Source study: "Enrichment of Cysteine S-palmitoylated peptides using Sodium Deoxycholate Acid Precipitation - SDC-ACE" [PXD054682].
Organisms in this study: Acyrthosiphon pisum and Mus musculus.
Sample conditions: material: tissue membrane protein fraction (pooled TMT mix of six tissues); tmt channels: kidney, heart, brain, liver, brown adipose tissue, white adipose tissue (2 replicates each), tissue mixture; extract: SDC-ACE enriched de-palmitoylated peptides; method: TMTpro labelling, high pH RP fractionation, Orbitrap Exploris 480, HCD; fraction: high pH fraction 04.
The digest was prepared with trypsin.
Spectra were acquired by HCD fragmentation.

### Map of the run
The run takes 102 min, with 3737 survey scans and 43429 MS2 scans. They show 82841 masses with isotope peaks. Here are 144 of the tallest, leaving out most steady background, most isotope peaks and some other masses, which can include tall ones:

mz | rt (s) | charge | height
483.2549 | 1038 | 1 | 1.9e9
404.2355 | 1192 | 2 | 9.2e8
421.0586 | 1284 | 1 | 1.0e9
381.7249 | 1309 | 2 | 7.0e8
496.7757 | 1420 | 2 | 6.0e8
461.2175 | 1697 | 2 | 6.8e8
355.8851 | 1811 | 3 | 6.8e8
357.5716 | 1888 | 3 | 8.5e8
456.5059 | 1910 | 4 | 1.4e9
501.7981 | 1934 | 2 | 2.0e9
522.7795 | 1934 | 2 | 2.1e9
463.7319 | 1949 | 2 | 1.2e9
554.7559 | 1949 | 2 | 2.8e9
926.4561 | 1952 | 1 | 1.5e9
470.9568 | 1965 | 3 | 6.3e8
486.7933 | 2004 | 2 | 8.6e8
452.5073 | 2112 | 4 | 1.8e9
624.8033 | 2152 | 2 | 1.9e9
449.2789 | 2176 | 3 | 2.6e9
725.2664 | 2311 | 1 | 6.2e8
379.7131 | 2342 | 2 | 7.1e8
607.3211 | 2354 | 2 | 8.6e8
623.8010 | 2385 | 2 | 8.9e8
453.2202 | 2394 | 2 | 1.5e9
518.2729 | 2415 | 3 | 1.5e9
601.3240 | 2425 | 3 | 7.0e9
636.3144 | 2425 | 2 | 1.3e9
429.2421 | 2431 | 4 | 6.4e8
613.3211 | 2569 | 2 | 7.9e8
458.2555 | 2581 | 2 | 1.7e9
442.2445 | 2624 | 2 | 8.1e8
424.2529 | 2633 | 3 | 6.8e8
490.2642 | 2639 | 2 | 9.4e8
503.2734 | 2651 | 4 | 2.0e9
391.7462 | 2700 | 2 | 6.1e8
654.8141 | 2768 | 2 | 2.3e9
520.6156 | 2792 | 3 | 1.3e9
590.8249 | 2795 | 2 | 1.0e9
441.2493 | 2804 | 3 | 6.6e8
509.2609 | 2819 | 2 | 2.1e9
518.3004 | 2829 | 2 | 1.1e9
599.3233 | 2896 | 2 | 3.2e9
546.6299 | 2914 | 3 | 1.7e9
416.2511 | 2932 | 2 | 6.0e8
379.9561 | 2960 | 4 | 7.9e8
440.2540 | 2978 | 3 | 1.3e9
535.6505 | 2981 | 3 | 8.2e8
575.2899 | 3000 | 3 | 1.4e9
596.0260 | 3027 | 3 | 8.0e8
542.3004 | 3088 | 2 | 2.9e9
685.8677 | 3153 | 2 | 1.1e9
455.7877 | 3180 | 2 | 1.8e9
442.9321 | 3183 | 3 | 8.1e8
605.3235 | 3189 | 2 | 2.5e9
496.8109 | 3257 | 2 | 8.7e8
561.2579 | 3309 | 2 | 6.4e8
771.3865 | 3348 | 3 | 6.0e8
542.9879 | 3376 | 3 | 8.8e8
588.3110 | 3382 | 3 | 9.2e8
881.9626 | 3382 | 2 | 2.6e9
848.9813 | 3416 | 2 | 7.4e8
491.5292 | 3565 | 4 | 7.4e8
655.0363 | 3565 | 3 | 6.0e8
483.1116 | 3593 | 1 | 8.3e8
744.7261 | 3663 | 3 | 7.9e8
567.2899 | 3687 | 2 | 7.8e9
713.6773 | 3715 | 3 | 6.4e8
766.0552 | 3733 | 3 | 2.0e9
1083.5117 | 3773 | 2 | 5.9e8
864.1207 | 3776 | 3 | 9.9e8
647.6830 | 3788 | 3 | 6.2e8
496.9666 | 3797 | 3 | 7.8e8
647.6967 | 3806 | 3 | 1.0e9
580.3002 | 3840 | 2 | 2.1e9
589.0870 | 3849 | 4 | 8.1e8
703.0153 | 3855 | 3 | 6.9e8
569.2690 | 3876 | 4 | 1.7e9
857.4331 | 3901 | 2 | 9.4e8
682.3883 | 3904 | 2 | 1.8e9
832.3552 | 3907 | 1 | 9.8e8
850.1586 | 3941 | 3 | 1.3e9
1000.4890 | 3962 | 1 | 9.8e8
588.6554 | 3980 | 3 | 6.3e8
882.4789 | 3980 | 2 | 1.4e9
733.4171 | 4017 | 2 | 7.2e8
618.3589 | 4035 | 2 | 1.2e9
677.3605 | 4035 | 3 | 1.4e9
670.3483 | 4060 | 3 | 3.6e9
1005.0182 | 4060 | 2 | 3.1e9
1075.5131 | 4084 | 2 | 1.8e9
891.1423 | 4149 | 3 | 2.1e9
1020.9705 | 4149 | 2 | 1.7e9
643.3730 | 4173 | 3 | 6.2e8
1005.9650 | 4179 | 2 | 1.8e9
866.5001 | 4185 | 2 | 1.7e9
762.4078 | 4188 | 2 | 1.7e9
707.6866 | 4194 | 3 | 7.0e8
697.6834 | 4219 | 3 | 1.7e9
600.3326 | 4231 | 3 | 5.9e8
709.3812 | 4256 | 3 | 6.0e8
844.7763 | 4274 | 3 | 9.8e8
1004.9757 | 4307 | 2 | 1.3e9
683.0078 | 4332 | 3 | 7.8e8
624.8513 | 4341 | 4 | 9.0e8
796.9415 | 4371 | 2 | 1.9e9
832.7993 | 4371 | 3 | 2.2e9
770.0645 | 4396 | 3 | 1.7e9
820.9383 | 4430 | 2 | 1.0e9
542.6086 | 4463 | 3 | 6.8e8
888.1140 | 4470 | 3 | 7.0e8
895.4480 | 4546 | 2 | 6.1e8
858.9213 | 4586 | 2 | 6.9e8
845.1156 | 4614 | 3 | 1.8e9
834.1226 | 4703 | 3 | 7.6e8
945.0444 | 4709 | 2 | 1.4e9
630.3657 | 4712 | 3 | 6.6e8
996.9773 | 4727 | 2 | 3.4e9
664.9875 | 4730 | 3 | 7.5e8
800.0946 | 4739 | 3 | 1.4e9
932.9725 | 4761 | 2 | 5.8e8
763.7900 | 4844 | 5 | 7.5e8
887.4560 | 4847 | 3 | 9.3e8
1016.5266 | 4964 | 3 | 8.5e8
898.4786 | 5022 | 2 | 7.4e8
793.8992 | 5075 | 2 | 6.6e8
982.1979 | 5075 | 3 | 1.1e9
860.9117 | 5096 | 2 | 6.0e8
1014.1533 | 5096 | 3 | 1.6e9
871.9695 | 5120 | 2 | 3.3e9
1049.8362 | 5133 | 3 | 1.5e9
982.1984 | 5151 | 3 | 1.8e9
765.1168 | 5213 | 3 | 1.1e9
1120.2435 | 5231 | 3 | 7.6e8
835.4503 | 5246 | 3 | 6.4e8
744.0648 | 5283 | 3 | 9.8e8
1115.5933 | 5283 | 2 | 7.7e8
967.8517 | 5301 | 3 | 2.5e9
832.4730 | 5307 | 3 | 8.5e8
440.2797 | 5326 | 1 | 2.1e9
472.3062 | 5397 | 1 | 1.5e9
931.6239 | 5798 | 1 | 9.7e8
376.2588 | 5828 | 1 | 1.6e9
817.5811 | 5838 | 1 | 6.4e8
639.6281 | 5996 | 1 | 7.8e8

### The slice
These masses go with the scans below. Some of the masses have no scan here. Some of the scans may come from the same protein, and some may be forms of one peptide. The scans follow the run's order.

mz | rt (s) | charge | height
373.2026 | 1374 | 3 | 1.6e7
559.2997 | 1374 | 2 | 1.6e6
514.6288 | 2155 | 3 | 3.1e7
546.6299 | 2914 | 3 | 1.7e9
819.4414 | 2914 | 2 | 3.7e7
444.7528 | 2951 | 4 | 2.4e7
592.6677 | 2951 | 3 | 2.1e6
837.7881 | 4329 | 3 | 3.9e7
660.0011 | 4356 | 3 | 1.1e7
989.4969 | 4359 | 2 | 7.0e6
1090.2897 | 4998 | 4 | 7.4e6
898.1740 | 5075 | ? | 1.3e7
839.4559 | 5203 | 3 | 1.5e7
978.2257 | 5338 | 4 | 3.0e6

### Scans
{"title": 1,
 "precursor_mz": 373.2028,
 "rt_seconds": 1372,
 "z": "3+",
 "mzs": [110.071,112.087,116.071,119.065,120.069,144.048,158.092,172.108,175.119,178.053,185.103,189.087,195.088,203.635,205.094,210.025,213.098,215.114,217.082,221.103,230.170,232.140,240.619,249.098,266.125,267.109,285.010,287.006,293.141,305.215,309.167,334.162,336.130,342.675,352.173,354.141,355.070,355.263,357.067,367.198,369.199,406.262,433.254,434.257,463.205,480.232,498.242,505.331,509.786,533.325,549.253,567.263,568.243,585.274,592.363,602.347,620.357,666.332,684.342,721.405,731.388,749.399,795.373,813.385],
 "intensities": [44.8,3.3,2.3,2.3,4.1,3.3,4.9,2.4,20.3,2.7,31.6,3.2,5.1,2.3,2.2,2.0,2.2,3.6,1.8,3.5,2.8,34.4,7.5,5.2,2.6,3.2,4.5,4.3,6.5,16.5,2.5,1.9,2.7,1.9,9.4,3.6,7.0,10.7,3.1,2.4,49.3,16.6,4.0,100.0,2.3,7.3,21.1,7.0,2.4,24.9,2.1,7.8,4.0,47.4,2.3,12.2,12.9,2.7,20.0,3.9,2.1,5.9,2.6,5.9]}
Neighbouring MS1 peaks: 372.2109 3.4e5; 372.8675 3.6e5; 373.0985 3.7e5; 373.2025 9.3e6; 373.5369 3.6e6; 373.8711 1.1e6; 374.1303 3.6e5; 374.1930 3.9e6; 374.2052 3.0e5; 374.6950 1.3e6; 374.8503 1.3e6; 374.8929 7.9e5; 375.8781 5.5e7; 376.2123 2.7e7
Fragment ions:
175.119	y(1)
232.140	y(2)
369.199	y(3)
185.103	y(3)^2
498.242	y(4)
585.274	y(5)
293.141	y(5)^2
684.342	y(6)
342.675	y(6)^2
434.257	b(1)
533.325	b(2)
620.357	b(3)
749.399	b(4)
158.092	y(1)-17
215.114	y(2)-17
352.173	y(3)-17
480.232	y(4)-18
240.619	y(4)-18^2
567.263	y(5)-18
568.243	y(5)-17
666.332	y(6)-18
334.162	y(6)-17^2
602.347	b(3)-18
731.388	b(4)-18
406.262	a(1)
505.331	a(2)
592.363	a(3)
721.405	a(4)
367.198	precursor-18^3
189.087	internal SE-28
195.088	internal HG
217.082	internal SE
249.098	internal EH-18
267.109	internal EH
336.130	internal SEH-18
354.141	internal SEH
110.071	imm. H
112.087	imm. R-17
305.215	tag ion
ID: (tmtpro)-EVSEHGR (0.99)

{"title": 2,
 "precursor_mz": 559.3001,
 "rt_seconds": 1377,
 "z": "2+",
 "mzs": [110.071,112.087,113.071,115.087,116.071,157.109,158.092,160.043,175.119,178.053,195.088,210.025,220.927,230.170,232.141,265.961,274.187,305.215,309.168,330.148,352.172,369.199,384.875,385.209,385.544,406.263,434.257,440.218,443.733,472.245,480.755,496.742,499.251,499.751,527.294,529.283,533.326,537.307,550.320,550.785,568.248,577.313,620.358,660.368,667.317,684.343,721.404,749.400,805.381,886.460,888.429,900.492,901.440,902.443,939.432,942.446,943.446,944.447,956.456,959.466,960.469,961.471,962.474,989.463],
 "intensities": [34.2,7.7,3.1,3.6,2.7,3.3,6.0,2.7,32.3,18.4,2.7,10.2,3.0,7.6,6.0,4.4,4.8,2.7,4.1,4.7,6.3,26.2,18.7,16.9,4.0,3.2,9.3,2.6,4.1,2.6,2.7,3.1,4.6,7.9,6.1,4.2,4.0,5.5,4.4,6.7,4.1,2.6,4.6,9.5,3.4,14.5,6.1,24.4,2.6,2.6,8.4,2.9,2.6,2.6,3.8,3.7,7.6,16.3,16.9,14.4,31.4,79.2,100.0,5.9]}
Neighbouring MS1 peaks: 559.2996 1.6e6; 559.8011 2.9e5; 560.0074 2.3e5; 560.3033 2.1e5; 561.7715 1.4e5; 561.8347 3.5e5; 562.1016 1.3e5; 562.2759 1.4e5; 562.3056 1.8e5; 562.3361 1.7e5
Same neutral mass as scan 1, at another charge and at about the same time. Recurring here: scan 1's b(1), b(2), b(3), b(4), y(1), y(2), y(3) and y(6).
Fragment ions:
175.119	y(1)
232.141	y(2)
369.199	y(3)
684.343	y(6)
434.257	b(1)
533.326	b(2)
620.358	b(3)
749.400	b(4)
886.460	b(5)
443.733	b(5)^2
472.245	b(6)^2
157.109	y(1)-18
158.092	y(1)-17
352.172	y(3)-17
568.248	y(5)-17
667.317	y(6)-17
406.263	a(1)
721.404	a(4)
550.785	precursor-17^2
110.071	imm. H
112.087	imm. R-17
305.215	tag ion
ID: (tmtpro)-EVSEHGR (0.99)

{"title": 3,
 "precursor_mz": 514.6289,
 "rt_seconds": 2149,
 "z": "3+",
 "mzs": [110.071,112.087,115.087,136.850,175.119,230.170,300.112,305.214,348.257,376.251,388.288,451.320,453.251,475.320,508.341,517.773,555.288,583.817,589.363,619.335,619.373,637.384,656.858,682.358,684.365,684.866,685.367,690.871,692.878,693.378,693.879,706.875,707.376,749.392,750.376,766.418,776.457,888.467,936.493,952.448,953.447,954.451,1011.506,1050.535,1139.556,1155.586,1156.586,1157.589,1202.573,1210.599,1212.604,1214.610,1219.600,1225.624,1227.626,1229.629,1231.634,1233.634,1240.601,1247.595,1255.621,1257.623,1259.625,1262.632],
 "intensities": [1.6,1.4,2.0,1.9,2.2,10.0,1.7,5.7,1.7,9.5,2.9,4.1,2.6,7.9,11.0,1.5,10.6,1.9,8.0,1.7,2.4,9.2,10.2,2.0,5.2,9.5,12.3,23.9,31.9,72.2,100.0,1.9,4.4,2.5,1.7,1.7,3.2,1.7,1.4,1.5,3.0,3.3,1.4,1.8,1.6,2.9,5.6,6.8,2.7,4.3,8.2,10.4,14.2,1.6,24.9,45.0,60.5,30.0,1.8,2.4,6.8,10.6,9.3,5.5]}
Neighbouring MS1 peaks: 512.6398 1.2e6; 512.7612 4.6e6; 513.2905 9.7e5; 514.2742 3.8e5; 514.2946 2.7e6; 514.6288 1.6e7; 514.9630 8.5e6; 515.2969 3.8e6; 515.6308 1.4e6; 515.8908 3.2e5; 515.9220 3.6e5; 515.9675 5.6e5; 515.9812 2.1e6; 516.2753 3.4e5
Fragment ions:
451.320	y(1)
508.341	y(2)
637.384	y(3)
583.817	y(7)^2
376.251	b(1)
475.320	b(2)
589.363	b(3)
749.392	b(4)
453.251	b(5)^2
517.773	b(6)^2
619.373	y(3)-18
776.457	y(4)-17
936.493	y(5)-17
1050.535	y(6)-17
888.467	b(5)-17
348.257	a(1)
112.087	imm. R-17
305.214	tag ion
ID: (tmtpro)-AVNC(cam)REGK(tmtpro) (0.90)

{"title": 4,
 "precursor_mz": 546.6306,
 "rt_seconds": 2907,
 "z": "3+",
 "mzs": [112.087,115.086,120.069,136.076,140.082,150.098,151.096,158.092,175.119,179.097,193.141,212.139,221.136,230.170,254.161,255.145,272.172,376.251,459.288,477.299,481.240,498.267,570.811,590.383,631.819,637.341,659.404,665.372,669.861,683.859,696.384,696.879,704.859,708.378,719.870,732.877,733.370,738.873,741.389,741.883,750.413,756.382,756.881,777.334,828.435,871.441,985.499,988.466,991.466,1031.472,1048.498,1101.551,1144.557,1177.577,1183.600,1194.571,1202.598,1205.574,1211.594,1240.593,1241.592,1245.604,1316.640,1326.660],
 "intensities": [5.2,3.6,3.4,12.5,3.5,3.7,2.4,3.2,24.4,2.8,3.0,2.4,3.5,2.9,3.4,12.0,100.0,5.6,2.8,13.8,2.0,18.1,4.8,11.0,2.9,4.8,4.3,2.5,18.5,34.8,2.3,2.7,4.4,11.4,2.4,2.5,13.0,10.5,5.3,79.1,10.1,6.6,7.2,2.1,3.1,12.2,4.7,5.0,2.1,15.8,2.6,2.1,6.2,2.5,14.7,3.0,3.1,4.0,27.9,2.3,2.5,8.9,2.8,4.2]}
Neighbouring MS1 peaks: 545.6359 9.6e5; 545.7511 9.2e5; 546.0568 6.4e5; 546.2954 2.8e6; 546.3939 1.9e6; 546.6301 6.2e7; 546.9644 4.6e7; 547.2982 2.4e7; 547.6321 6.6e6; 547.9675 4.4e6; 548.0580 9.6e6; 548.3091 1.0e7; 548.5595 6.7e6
Fragment ions:
175.119	y(1)
272.172	y(2)
498.267	y(4)
1048.498	y(8)
631.819	y(10)^2
376.251	b(1)
477.299	b(2)
590.383	b(3)
750.413	b(4)
570.811	b(7)^2
683.859	b(9)^2
158.092	y(1)-17
254.161	y(2)-18
255.145	y(2)-17
481.240	y(4)-17
637.341	y(5)-17
708.378	y(6)-17
871.441	y(7)-17
1031.472	y(8)-17
1144.557	y(9)-17
1245.604	y(10)-17
459.288	b(2)-18
112.087	imm. R-17
136.076	imm. Y
ID: (tmtpro)-ATLC(cam)YARPEPR (0.99)

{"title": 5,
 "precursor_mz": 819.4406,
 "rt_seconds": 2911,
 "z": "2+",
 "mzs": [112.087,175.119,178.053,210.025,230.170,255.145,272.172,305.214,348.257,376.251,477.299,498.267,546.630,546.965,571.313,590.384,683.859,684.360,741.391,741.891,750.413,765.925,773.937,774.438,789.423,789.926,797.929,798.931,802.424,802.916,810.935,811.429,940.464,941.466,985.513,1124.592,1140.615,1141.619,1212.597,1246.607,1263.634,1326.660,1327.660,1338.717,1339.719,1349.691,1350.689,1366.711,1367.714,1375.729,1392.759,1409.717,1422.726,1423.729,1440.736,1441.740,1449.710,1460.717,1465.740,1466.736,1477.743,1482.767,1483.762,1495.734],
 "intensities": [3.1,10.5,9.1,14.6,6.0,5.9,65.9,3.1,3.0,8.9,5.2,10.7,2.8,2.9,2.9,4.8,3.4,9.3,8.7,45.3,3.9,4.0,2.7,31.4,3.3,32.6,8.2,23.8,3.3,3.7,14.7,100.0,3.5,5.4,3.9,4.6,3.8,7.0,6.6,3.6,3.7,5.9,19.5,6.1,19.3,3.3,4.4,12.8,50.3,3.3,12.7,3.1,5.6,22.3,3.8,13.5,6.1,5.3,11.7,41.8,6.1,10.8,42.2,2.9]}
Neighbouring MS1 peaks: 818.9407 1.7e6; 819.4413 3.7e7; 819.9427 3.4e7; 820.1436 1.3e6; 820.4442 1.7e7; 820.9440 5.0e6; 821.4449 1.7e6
The same neutral mass as scan 4, in a different charge state and at about the same time. The peaks in common include that scan's b(1), b(2), b(3), b(4), b(9)^2, y(1), y(2) and y(4).
Fragment ions:
175.119	y(1)
272.172	y(2)
498.267	y(4)
376.251	b(1)
477.299	b(2)
590.384	b(3)
750.413	b(4)
1140.615	b(7)
1366.711	b(9)
683.859	b(9)^2
255.145	y(2)-17
1349.691	b(9)-17
348.257	a(1)
1338.717	a(9)
810.935	precursor-17^2
112.087	imm. R-17
305.214	tag ion
1350.689	b(9)-17 isotope
ID: (tmtpro)-ATLC(cam)YARPEPR (0.99)

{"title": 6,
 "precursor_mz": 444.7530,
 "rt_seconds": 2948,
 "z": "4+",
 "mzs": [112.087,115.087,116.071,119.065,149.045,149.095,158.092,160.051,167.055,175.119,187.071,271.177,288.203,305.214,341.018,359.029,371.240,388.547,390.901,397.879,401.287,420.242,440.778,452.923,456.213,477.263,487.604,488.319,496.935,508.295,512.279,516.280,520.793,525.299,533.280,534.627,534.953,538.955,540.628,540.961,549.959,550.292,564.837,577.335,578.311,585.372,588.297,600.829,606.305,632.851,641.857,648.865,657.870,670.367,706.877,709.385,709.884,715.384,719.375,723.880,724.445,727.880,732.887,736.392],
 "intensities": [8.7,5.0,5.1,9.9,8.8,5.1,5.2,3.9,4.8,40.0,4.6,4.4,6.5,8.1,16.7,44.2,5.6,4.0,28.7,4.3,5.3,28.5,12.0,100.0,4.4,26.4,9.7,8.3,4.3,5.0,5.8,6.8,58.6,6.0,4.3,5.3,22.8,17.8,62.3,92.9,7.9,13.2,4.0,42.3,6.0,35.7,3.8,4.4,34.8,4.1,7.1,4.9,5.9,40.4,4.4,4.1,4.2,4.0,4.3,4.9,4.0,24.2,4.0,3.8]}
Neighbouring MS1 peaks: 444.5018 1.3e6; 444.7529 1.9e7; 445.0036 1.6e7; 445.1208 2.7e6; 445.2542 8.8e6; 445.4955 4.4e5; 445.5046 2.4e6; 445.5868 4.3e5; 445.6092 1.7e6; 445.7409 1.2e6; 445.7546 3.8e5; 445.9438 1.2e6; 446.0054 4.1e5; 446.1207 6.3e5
Fragment ions:
175.119	y(1)
288.203	y(2)
401.287	y(3)
488.319	y(4)
585.372	y(5)
371.240	y(6)^2
390.901	y(9)^3
452.923	y(11)^3
420.242	b(1)
477.263	b(2)
606.305	b(3)
397.879	b(7)^3
496.935	b(10)^3
534.627	b(11)^3
158.092	y(1)-17
271.177	y(2)-17
724.445	y(6)-17
440.778	y(7)-17^2
520.793	y(8)-17^2
577.335	y(9)-17^2
641.857	y(10)-17^2
670.367	y(11)-17^2
588.297	b(3)-18
736.392	b(10)-17^2
578.311	a(3)
187.071	internal GE
112.087	imm. R-17
305.214	tag ion
ID: (tmtpro)-DGELC(cam)RRPSLLR (0.99)

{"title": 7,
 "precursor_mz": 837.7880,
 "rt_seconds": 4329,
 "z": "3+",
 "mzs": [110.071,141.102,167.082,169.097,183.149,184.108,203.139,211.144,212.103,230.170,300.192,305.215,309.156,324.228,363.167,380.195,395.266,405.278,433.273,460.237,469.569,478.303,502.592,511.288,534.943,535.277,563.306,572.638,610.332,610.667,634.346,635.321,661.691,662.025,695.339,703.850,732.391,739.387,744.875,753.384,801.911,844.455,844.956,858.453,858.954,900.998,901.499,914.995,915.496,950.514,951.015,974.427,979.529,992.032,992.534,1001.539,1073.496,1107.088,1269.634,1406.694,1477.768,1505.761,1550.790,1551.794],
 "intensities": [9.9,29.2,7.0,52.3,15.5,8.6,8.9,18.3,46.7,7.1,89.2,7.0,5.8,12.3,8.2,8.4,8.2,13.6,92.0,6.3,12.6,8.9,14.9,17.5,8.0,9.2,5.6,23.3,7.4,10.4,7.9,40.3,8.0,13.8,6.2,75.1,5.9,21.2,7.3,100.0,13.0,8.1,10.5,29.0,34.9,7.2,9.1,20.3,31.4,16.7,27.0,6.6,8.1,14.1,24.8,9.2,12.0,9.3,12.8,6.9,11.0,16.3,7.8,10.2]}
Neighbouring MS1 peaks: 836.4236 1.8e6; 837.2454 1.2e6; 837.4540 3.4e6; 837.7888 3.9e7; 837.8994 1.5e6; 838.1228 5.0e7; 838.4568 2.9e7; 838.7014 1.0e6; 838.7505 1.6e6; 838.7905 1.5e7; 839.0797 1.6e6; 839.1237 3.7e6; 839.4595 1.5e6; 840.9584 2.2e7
Fragment ions:
203.139	y(2)
300.192	y(3)
511.288	y(5)
433.273	b(1)
1269.634	b(8)
635.321	b(8)^2
1406.694	b(9)
703.850	b(9)^2
1505.761	b(10)
753.384	b(10)^2
801.911	b(11)^2
858.453	b(12)^2
914.995	b(13)^2
950.514	b(14)^2
695.339	b(9)-17^2
744.875	b(10)-17^2
992.032	b(15)-18^2
405.278	a(1)
1477.768	a(10)
141.102	internal PA-28
169.097	internal PA
183.149	internal PL-28
184.108	internal PN-28
211.144	internal PL
212.103	internal PN
309.156	internal PPN
324.228	internal PLL
380.195	internal PNPA
395.266	internal PLLA
110.071	imm. H
305.215	tag ion
858.954	b(12)^2 isotope
915.496	b(13)^2 isotope
951.015	b(14)^2 isotope
992.534	b(15)-18^2 isotope
ID: (tmtpro)-QPPPNRC(cam)DHVPLLATPNPAL (0.99)

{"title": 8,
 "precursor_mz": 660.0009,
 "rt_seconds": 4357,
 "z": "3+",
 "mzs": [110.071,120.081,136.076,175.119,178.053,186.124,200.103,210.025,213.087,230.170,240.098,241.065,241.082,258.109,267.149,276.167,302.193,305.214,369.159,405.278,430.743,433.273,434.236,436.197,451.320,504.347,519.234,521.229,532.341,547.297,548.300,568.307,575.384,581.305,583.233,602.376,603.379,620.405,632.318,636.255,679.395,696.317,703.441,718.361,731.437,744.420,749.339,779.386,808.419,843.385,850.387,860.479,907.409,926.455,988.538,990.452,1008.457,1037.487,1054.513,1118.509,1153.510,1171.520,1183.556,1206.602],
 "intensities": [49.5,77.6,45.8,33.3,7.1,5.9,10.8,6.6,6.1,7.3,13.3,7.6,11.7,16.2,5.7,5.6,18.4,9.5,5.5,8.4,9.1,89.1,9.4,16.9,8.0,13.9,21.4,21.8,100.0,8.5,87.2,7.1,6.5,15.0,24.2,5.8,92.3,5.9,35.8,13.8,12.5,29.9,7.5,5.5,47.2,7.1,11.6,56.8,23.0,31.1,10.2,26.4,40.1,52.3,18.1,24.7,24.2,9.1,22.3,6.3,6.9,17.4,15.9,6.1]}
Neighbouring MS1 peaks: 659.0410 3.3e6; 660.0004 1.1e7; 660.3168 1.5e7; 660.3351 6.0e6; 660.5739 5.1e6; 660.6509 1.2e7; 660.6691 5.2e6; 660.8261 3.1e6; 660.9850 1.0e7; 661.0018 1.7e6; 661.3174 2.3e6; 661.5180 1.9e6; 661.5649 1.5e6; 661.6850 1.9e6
Fragment ions:
175.119	y(1)
276.167	y(2)
436.197	y(3)
583.233	y(4)
696.317	y(5)
843.385	y(6)
990.452	y(7)
1118.509	y(8)
433.273	b(1)
532.341	b(2)
603.379	b(3)
731.437	b(4)
860.479	b(5)
988.538	b(6)
519.234	y(4)-64
632.318	y(5)-64
779.386	y(6)-64
926.455	y(7)-64
1054.513	y(8)-64
1183.556	y(9)-64
405.278	a(1)
504.347	a(2)
575.384	a(3)
703.441	a(4)
200.103	internal AQ
240.098	internal QE-18
258.109	internal QE
120.081	imm. F
305.214	tag ion
ID: (tmtpro)-QVAQEQFFLM(ox)C(cam)TR (0.99)

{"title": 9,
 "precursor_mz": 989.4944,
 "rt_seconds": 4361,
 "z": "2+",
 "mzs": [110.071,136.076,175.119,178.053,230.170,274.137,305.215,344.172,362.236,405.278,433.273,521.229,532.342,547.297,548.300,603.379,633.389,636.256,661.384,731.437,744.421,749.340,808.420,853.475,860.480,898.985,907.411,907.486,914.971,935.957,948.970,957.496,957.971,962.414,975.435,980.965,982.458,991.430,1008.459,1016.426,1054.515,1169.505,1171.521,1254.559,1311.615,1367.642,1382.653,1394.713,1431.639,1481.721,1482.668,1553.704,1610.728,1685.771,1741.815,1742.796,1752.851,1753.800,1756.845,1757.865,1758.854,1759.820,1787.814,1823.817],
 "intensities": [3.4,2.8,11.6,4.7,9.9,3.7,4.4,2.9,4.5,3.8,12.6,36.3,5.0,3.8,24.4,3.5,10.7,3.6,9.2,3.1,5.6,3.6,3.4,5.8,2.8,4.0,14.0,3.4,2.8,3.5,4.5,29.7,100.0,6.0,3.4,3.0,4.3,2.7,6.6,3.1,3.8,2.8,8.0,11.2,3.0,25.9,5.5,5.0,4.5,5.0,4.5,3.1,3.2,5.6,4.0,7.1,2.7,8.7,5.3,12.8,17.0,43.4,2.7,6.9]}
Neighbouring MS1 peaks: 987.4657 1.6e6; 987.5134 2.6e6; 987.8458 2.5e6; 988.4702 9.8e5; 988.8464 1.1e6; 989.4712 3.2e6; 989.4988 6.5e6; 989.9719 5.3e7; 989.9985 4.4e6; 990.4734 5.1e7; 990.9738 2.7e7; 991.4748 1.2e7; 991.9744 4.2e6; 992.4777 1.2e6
Same neutral mass as scan 8, at another charge and at about the same time. Recurring here: that scan's b(1), b(2), b(3), b(4), b(5) and y(1).
Fragment ions:
175.119	y(1)
433.273	b(1)
532.342	b(2)
603.379	b(3)
731.437	b(4)
860.480	b(5)
1054.515	y(8)-64
1311.615	y(10)-64
1382.653	y(11)-64
1481.721	y(12)-64
405.278	a(1)
957.496	precursor-64^2
305.215	tag ion
ID: (tmtpro)-QVAQEQFFLM(ox)C(cam)TR (0.90)

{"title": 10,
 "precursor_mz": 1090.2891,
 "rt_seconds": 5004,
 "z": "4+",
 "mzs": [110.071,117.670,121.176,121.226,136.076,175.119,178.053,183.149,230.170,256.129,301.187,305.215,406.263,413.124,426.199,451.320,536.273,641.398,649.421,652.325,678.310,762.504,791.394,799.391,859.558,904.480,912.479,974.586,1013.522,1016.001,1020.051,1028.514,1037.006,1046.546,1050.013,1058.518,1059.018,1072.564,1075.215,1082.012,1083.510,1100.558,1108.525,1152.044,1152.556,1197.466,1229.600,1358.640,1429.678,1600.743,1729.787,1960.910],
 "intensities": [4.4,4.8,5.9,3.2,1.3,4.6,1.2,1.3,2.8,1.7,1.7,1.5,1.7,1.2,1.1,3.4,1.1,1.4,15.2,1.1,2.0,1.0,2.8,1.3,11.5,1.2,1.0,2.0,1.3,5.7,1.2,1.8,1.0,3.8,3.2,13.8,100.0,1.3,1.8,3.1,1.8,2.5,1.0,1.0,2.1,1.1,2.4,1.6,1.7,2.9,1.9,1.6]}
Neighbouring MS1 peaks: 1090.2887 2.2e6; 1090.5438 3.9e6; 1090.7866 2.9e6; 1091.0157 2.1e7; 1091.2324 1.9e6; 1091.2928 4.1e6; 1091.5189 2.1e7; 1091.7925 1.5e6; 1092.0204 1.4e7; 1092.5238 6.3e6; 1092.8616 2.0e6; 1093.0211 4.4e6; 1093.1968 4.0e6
Fragment ions:
451.320	y(1)
649.421	y(3)
762.504	y(4)
859.558	y(5)
974.586	y(6)
1108.525	y(16)^2
791.394	b(8)
904.480	b(9)
183.149	a(2)
110.071	imm. H
136.076	imm. Y
305.215	tag ion
ID: IPGTSTYAISSLSPVTLTEHSC(cam)PC(cam)GEVLEC(cam)HDPLPTK(tmtpro) (0.90)

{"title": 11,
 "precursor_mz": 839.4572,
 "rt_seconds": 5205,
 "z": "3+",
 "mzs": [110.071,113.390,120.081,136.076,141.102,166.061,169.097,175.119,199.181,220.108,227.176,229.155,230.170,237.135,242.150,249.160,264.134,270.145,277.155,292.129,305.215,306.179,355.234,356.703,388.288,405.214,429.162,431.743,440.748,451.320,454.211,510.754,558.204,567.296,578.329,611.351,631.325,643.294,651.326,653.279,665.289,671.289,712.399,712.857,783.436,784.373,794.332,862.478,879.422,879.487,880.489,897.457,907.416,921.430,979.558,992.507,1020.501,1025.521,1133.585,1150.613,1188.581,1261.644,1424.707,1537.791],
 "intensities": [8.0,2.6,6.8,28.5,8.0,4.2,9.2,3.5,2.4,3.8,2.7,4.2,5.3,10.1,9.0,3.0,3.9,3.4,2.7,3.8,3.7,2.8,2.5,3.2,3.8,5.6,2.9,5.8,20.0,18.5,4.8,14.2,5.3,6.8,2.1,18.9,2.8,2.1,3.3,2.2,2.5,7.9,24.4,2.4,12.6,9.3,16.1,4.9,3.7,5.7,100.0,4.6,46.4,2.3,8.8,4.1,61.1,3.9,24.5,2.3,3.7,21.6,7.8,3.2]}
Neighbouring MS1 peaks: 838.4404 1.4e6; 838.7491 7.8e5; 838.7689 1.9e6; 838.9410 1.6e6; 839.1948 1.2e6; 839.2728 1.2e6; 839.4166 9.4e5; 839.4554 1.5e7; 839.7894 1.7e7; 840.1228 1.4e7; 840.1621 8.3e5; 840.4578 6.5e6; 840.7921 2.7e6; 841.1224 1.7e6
Fragment ions:
451.320	y(1)
611.351	y(2)
306.179	y(2)^2
712.399	y(3)
356.703	y(3)^2
783.436	y(4)
880.489	y(5)
440.748	y(5)^2
979.558	y(6)
237.135	b(2)
665.289	b(6)
794.332	b(7)
907.416	b(8)
454.211	b(8)^2
1020.501	b(9)
510.754	b(9)^2
1133.585	b(10)
567.296	b(10)^2
1261.644	b(11)
631.325	b(11)^2
1424.707	b(12)
712.857	b(12)^2
1537.791	b(13)
862.478	y(5)-18
431.743	y(5)-18^2
879.422	a(8)
992.507	a(9)
141.102	internal PA-28
169.097	internal PA
199.181	internal IL-28
227.176	internal IL
242.150	internal IQ
249.160	internal YL-28
264.134	internal QY-28
270.145	internal PAT
277.155	internal YL
292.129	internal QY
355.234	internal LIQ
405.214	internal IQY
429.162	internal PSED
558.204	internal PSEDE
671.289	internal PSEDEI
110.071	imm. H
136.076	imm. Y
305.215	tag ion
ID: VHPSEDEILIQYLVPATC(cam)K(tmtpro) (0.90)

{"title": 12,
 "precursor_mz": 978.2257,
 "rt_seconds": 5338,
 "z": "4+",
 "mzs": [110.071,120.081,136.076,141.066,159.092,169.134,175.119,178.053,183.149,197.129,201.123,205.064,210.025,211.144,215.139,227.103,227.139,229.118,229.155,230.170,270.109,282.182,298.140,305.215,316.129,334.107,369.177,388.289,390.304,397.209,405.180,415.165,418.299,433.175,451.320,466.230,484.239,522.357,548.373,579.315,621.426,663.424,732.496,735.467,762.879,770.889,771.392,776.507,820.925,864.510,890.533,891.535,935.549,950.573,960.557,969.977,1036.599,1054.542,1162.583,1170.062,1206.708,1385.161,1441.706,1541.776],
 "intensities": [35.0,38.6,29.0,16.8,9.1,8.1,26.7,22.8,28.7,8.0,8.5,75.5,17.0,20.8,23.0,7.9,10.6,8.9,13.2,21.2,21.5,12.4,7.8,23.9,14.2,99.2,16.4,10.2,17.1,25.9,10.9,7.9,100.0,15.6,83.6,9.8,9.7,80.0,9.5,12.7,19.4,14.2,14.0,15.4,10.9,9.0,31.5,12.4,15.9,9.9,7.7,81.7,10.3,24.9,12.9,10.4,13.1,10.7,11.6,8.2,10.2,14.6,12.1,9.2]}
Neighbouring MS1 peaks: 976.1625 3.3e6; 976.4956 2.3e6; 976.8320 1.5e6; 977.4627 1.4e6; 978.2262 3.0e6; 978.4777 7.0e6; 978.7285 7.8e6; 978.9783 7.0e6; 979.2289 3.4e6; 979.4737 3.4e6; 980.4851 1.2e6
Fragment ions:
451.320	y(1)
522.357	y(2)
621.426	y(3)
735.467	y(4)
864.510	y(5)
935.549	y(6)
1036.599	y(7)
1206.708	y(9)
205.064	b(2)
334.107	b(3)
433.175	b(4)
141.066	b(2)-64
270.109	b(3)-64
369.177	b(4)-64
415.165	b(4)-18
466.230	b(5)-64
579.315	b(6)-64
405.180	a(4)
282.182	internal PLA
397.209	internal PLAD
484.239	internal PLADS
110.071	imm. H
120.081	imm. F
136.076	imm. Y
305.215	tag ion
ID: M(ox)GEVPLADSILC(cam)DGLTDAFHNYHMGITAENVAK(tmtpro) (0.90)

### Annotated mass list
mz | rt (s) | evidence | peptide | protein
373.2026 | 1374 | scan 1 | (tmtpro)-EVSEHGR | Usp9x (or a close relative)
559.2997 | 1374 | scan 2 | (tmtpro)-EVSEHGR | Usp9x (or a close relative)
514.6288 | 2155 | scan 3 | (tmtpro)-AVNC(cam)REGK(tmtpro) | Usp9x
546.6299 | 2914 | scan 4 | (tmtpro)-ATLC(cam)YARPEPR | Slc34a1
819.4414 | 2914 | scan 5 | (tmtpro)-ATLC(cam)YARPEPR | Slc34a1
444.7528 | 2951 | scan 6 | (tmtpro)-DGELC(cam)RRPSLLR | Slc22a17
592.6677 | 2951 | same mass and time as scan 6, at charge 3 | (tmtpro)-DGELC(cam)RRPSLLR | Slc22a17
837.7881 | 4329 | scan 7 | (tmtpro)-QPPPNRC(cam)DHVPLLATPNPAL | Slc22a17
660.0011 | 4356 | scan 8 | (tmtpro)-QVAQEQFFLM(ox)C(cam)TR | Usp9x
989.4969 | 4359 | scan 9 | (tmtpro)-QVAQEQFFLM(ox)C(cam)TR | Usp9x
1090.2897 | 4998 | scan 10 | IPGTSTYAISSLSPVTLTEHSC(cam)PC(cam)GEVLEC(cam)HDPLPTK(tmtpro) | Slc34a1
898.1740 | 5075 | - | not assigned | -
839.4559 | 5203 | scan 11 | VHPSEDEILIQYLVPATC(cam)K(tmtpro) | Htt
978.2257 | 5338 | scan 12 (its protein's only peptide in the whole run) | M(ox)GEVPLADSILC(cam)DGLTDAFHNYHMGITAENVAK(tmtpro) | Acat2 (rests on one peptide)

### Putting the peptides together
- Scans 1, 2, 3, 8 and 9: 3 peptides of Ubiquitin carboxyl-terminal hydrolase 9X (Usp9x, P70398). These scans cover residues 746-753, 1330-1342 and 2167-2173 of its 2559 residues. 1 of the peptides could also come from a close relative.
- Scans 4, 5 and 10: 2 peptides of Sodium-dependent phosphate transport protein 2A (Slc34a1, Q60825). These scans cover residues 41-77 and 594-604 of its 637 residues.
- Scans 6 and 7: 2 peptides of Solute carrier family 22 member 17 (Slc22a17, Q9D9E0). These scans cover residues 370-401 of its 401 residues.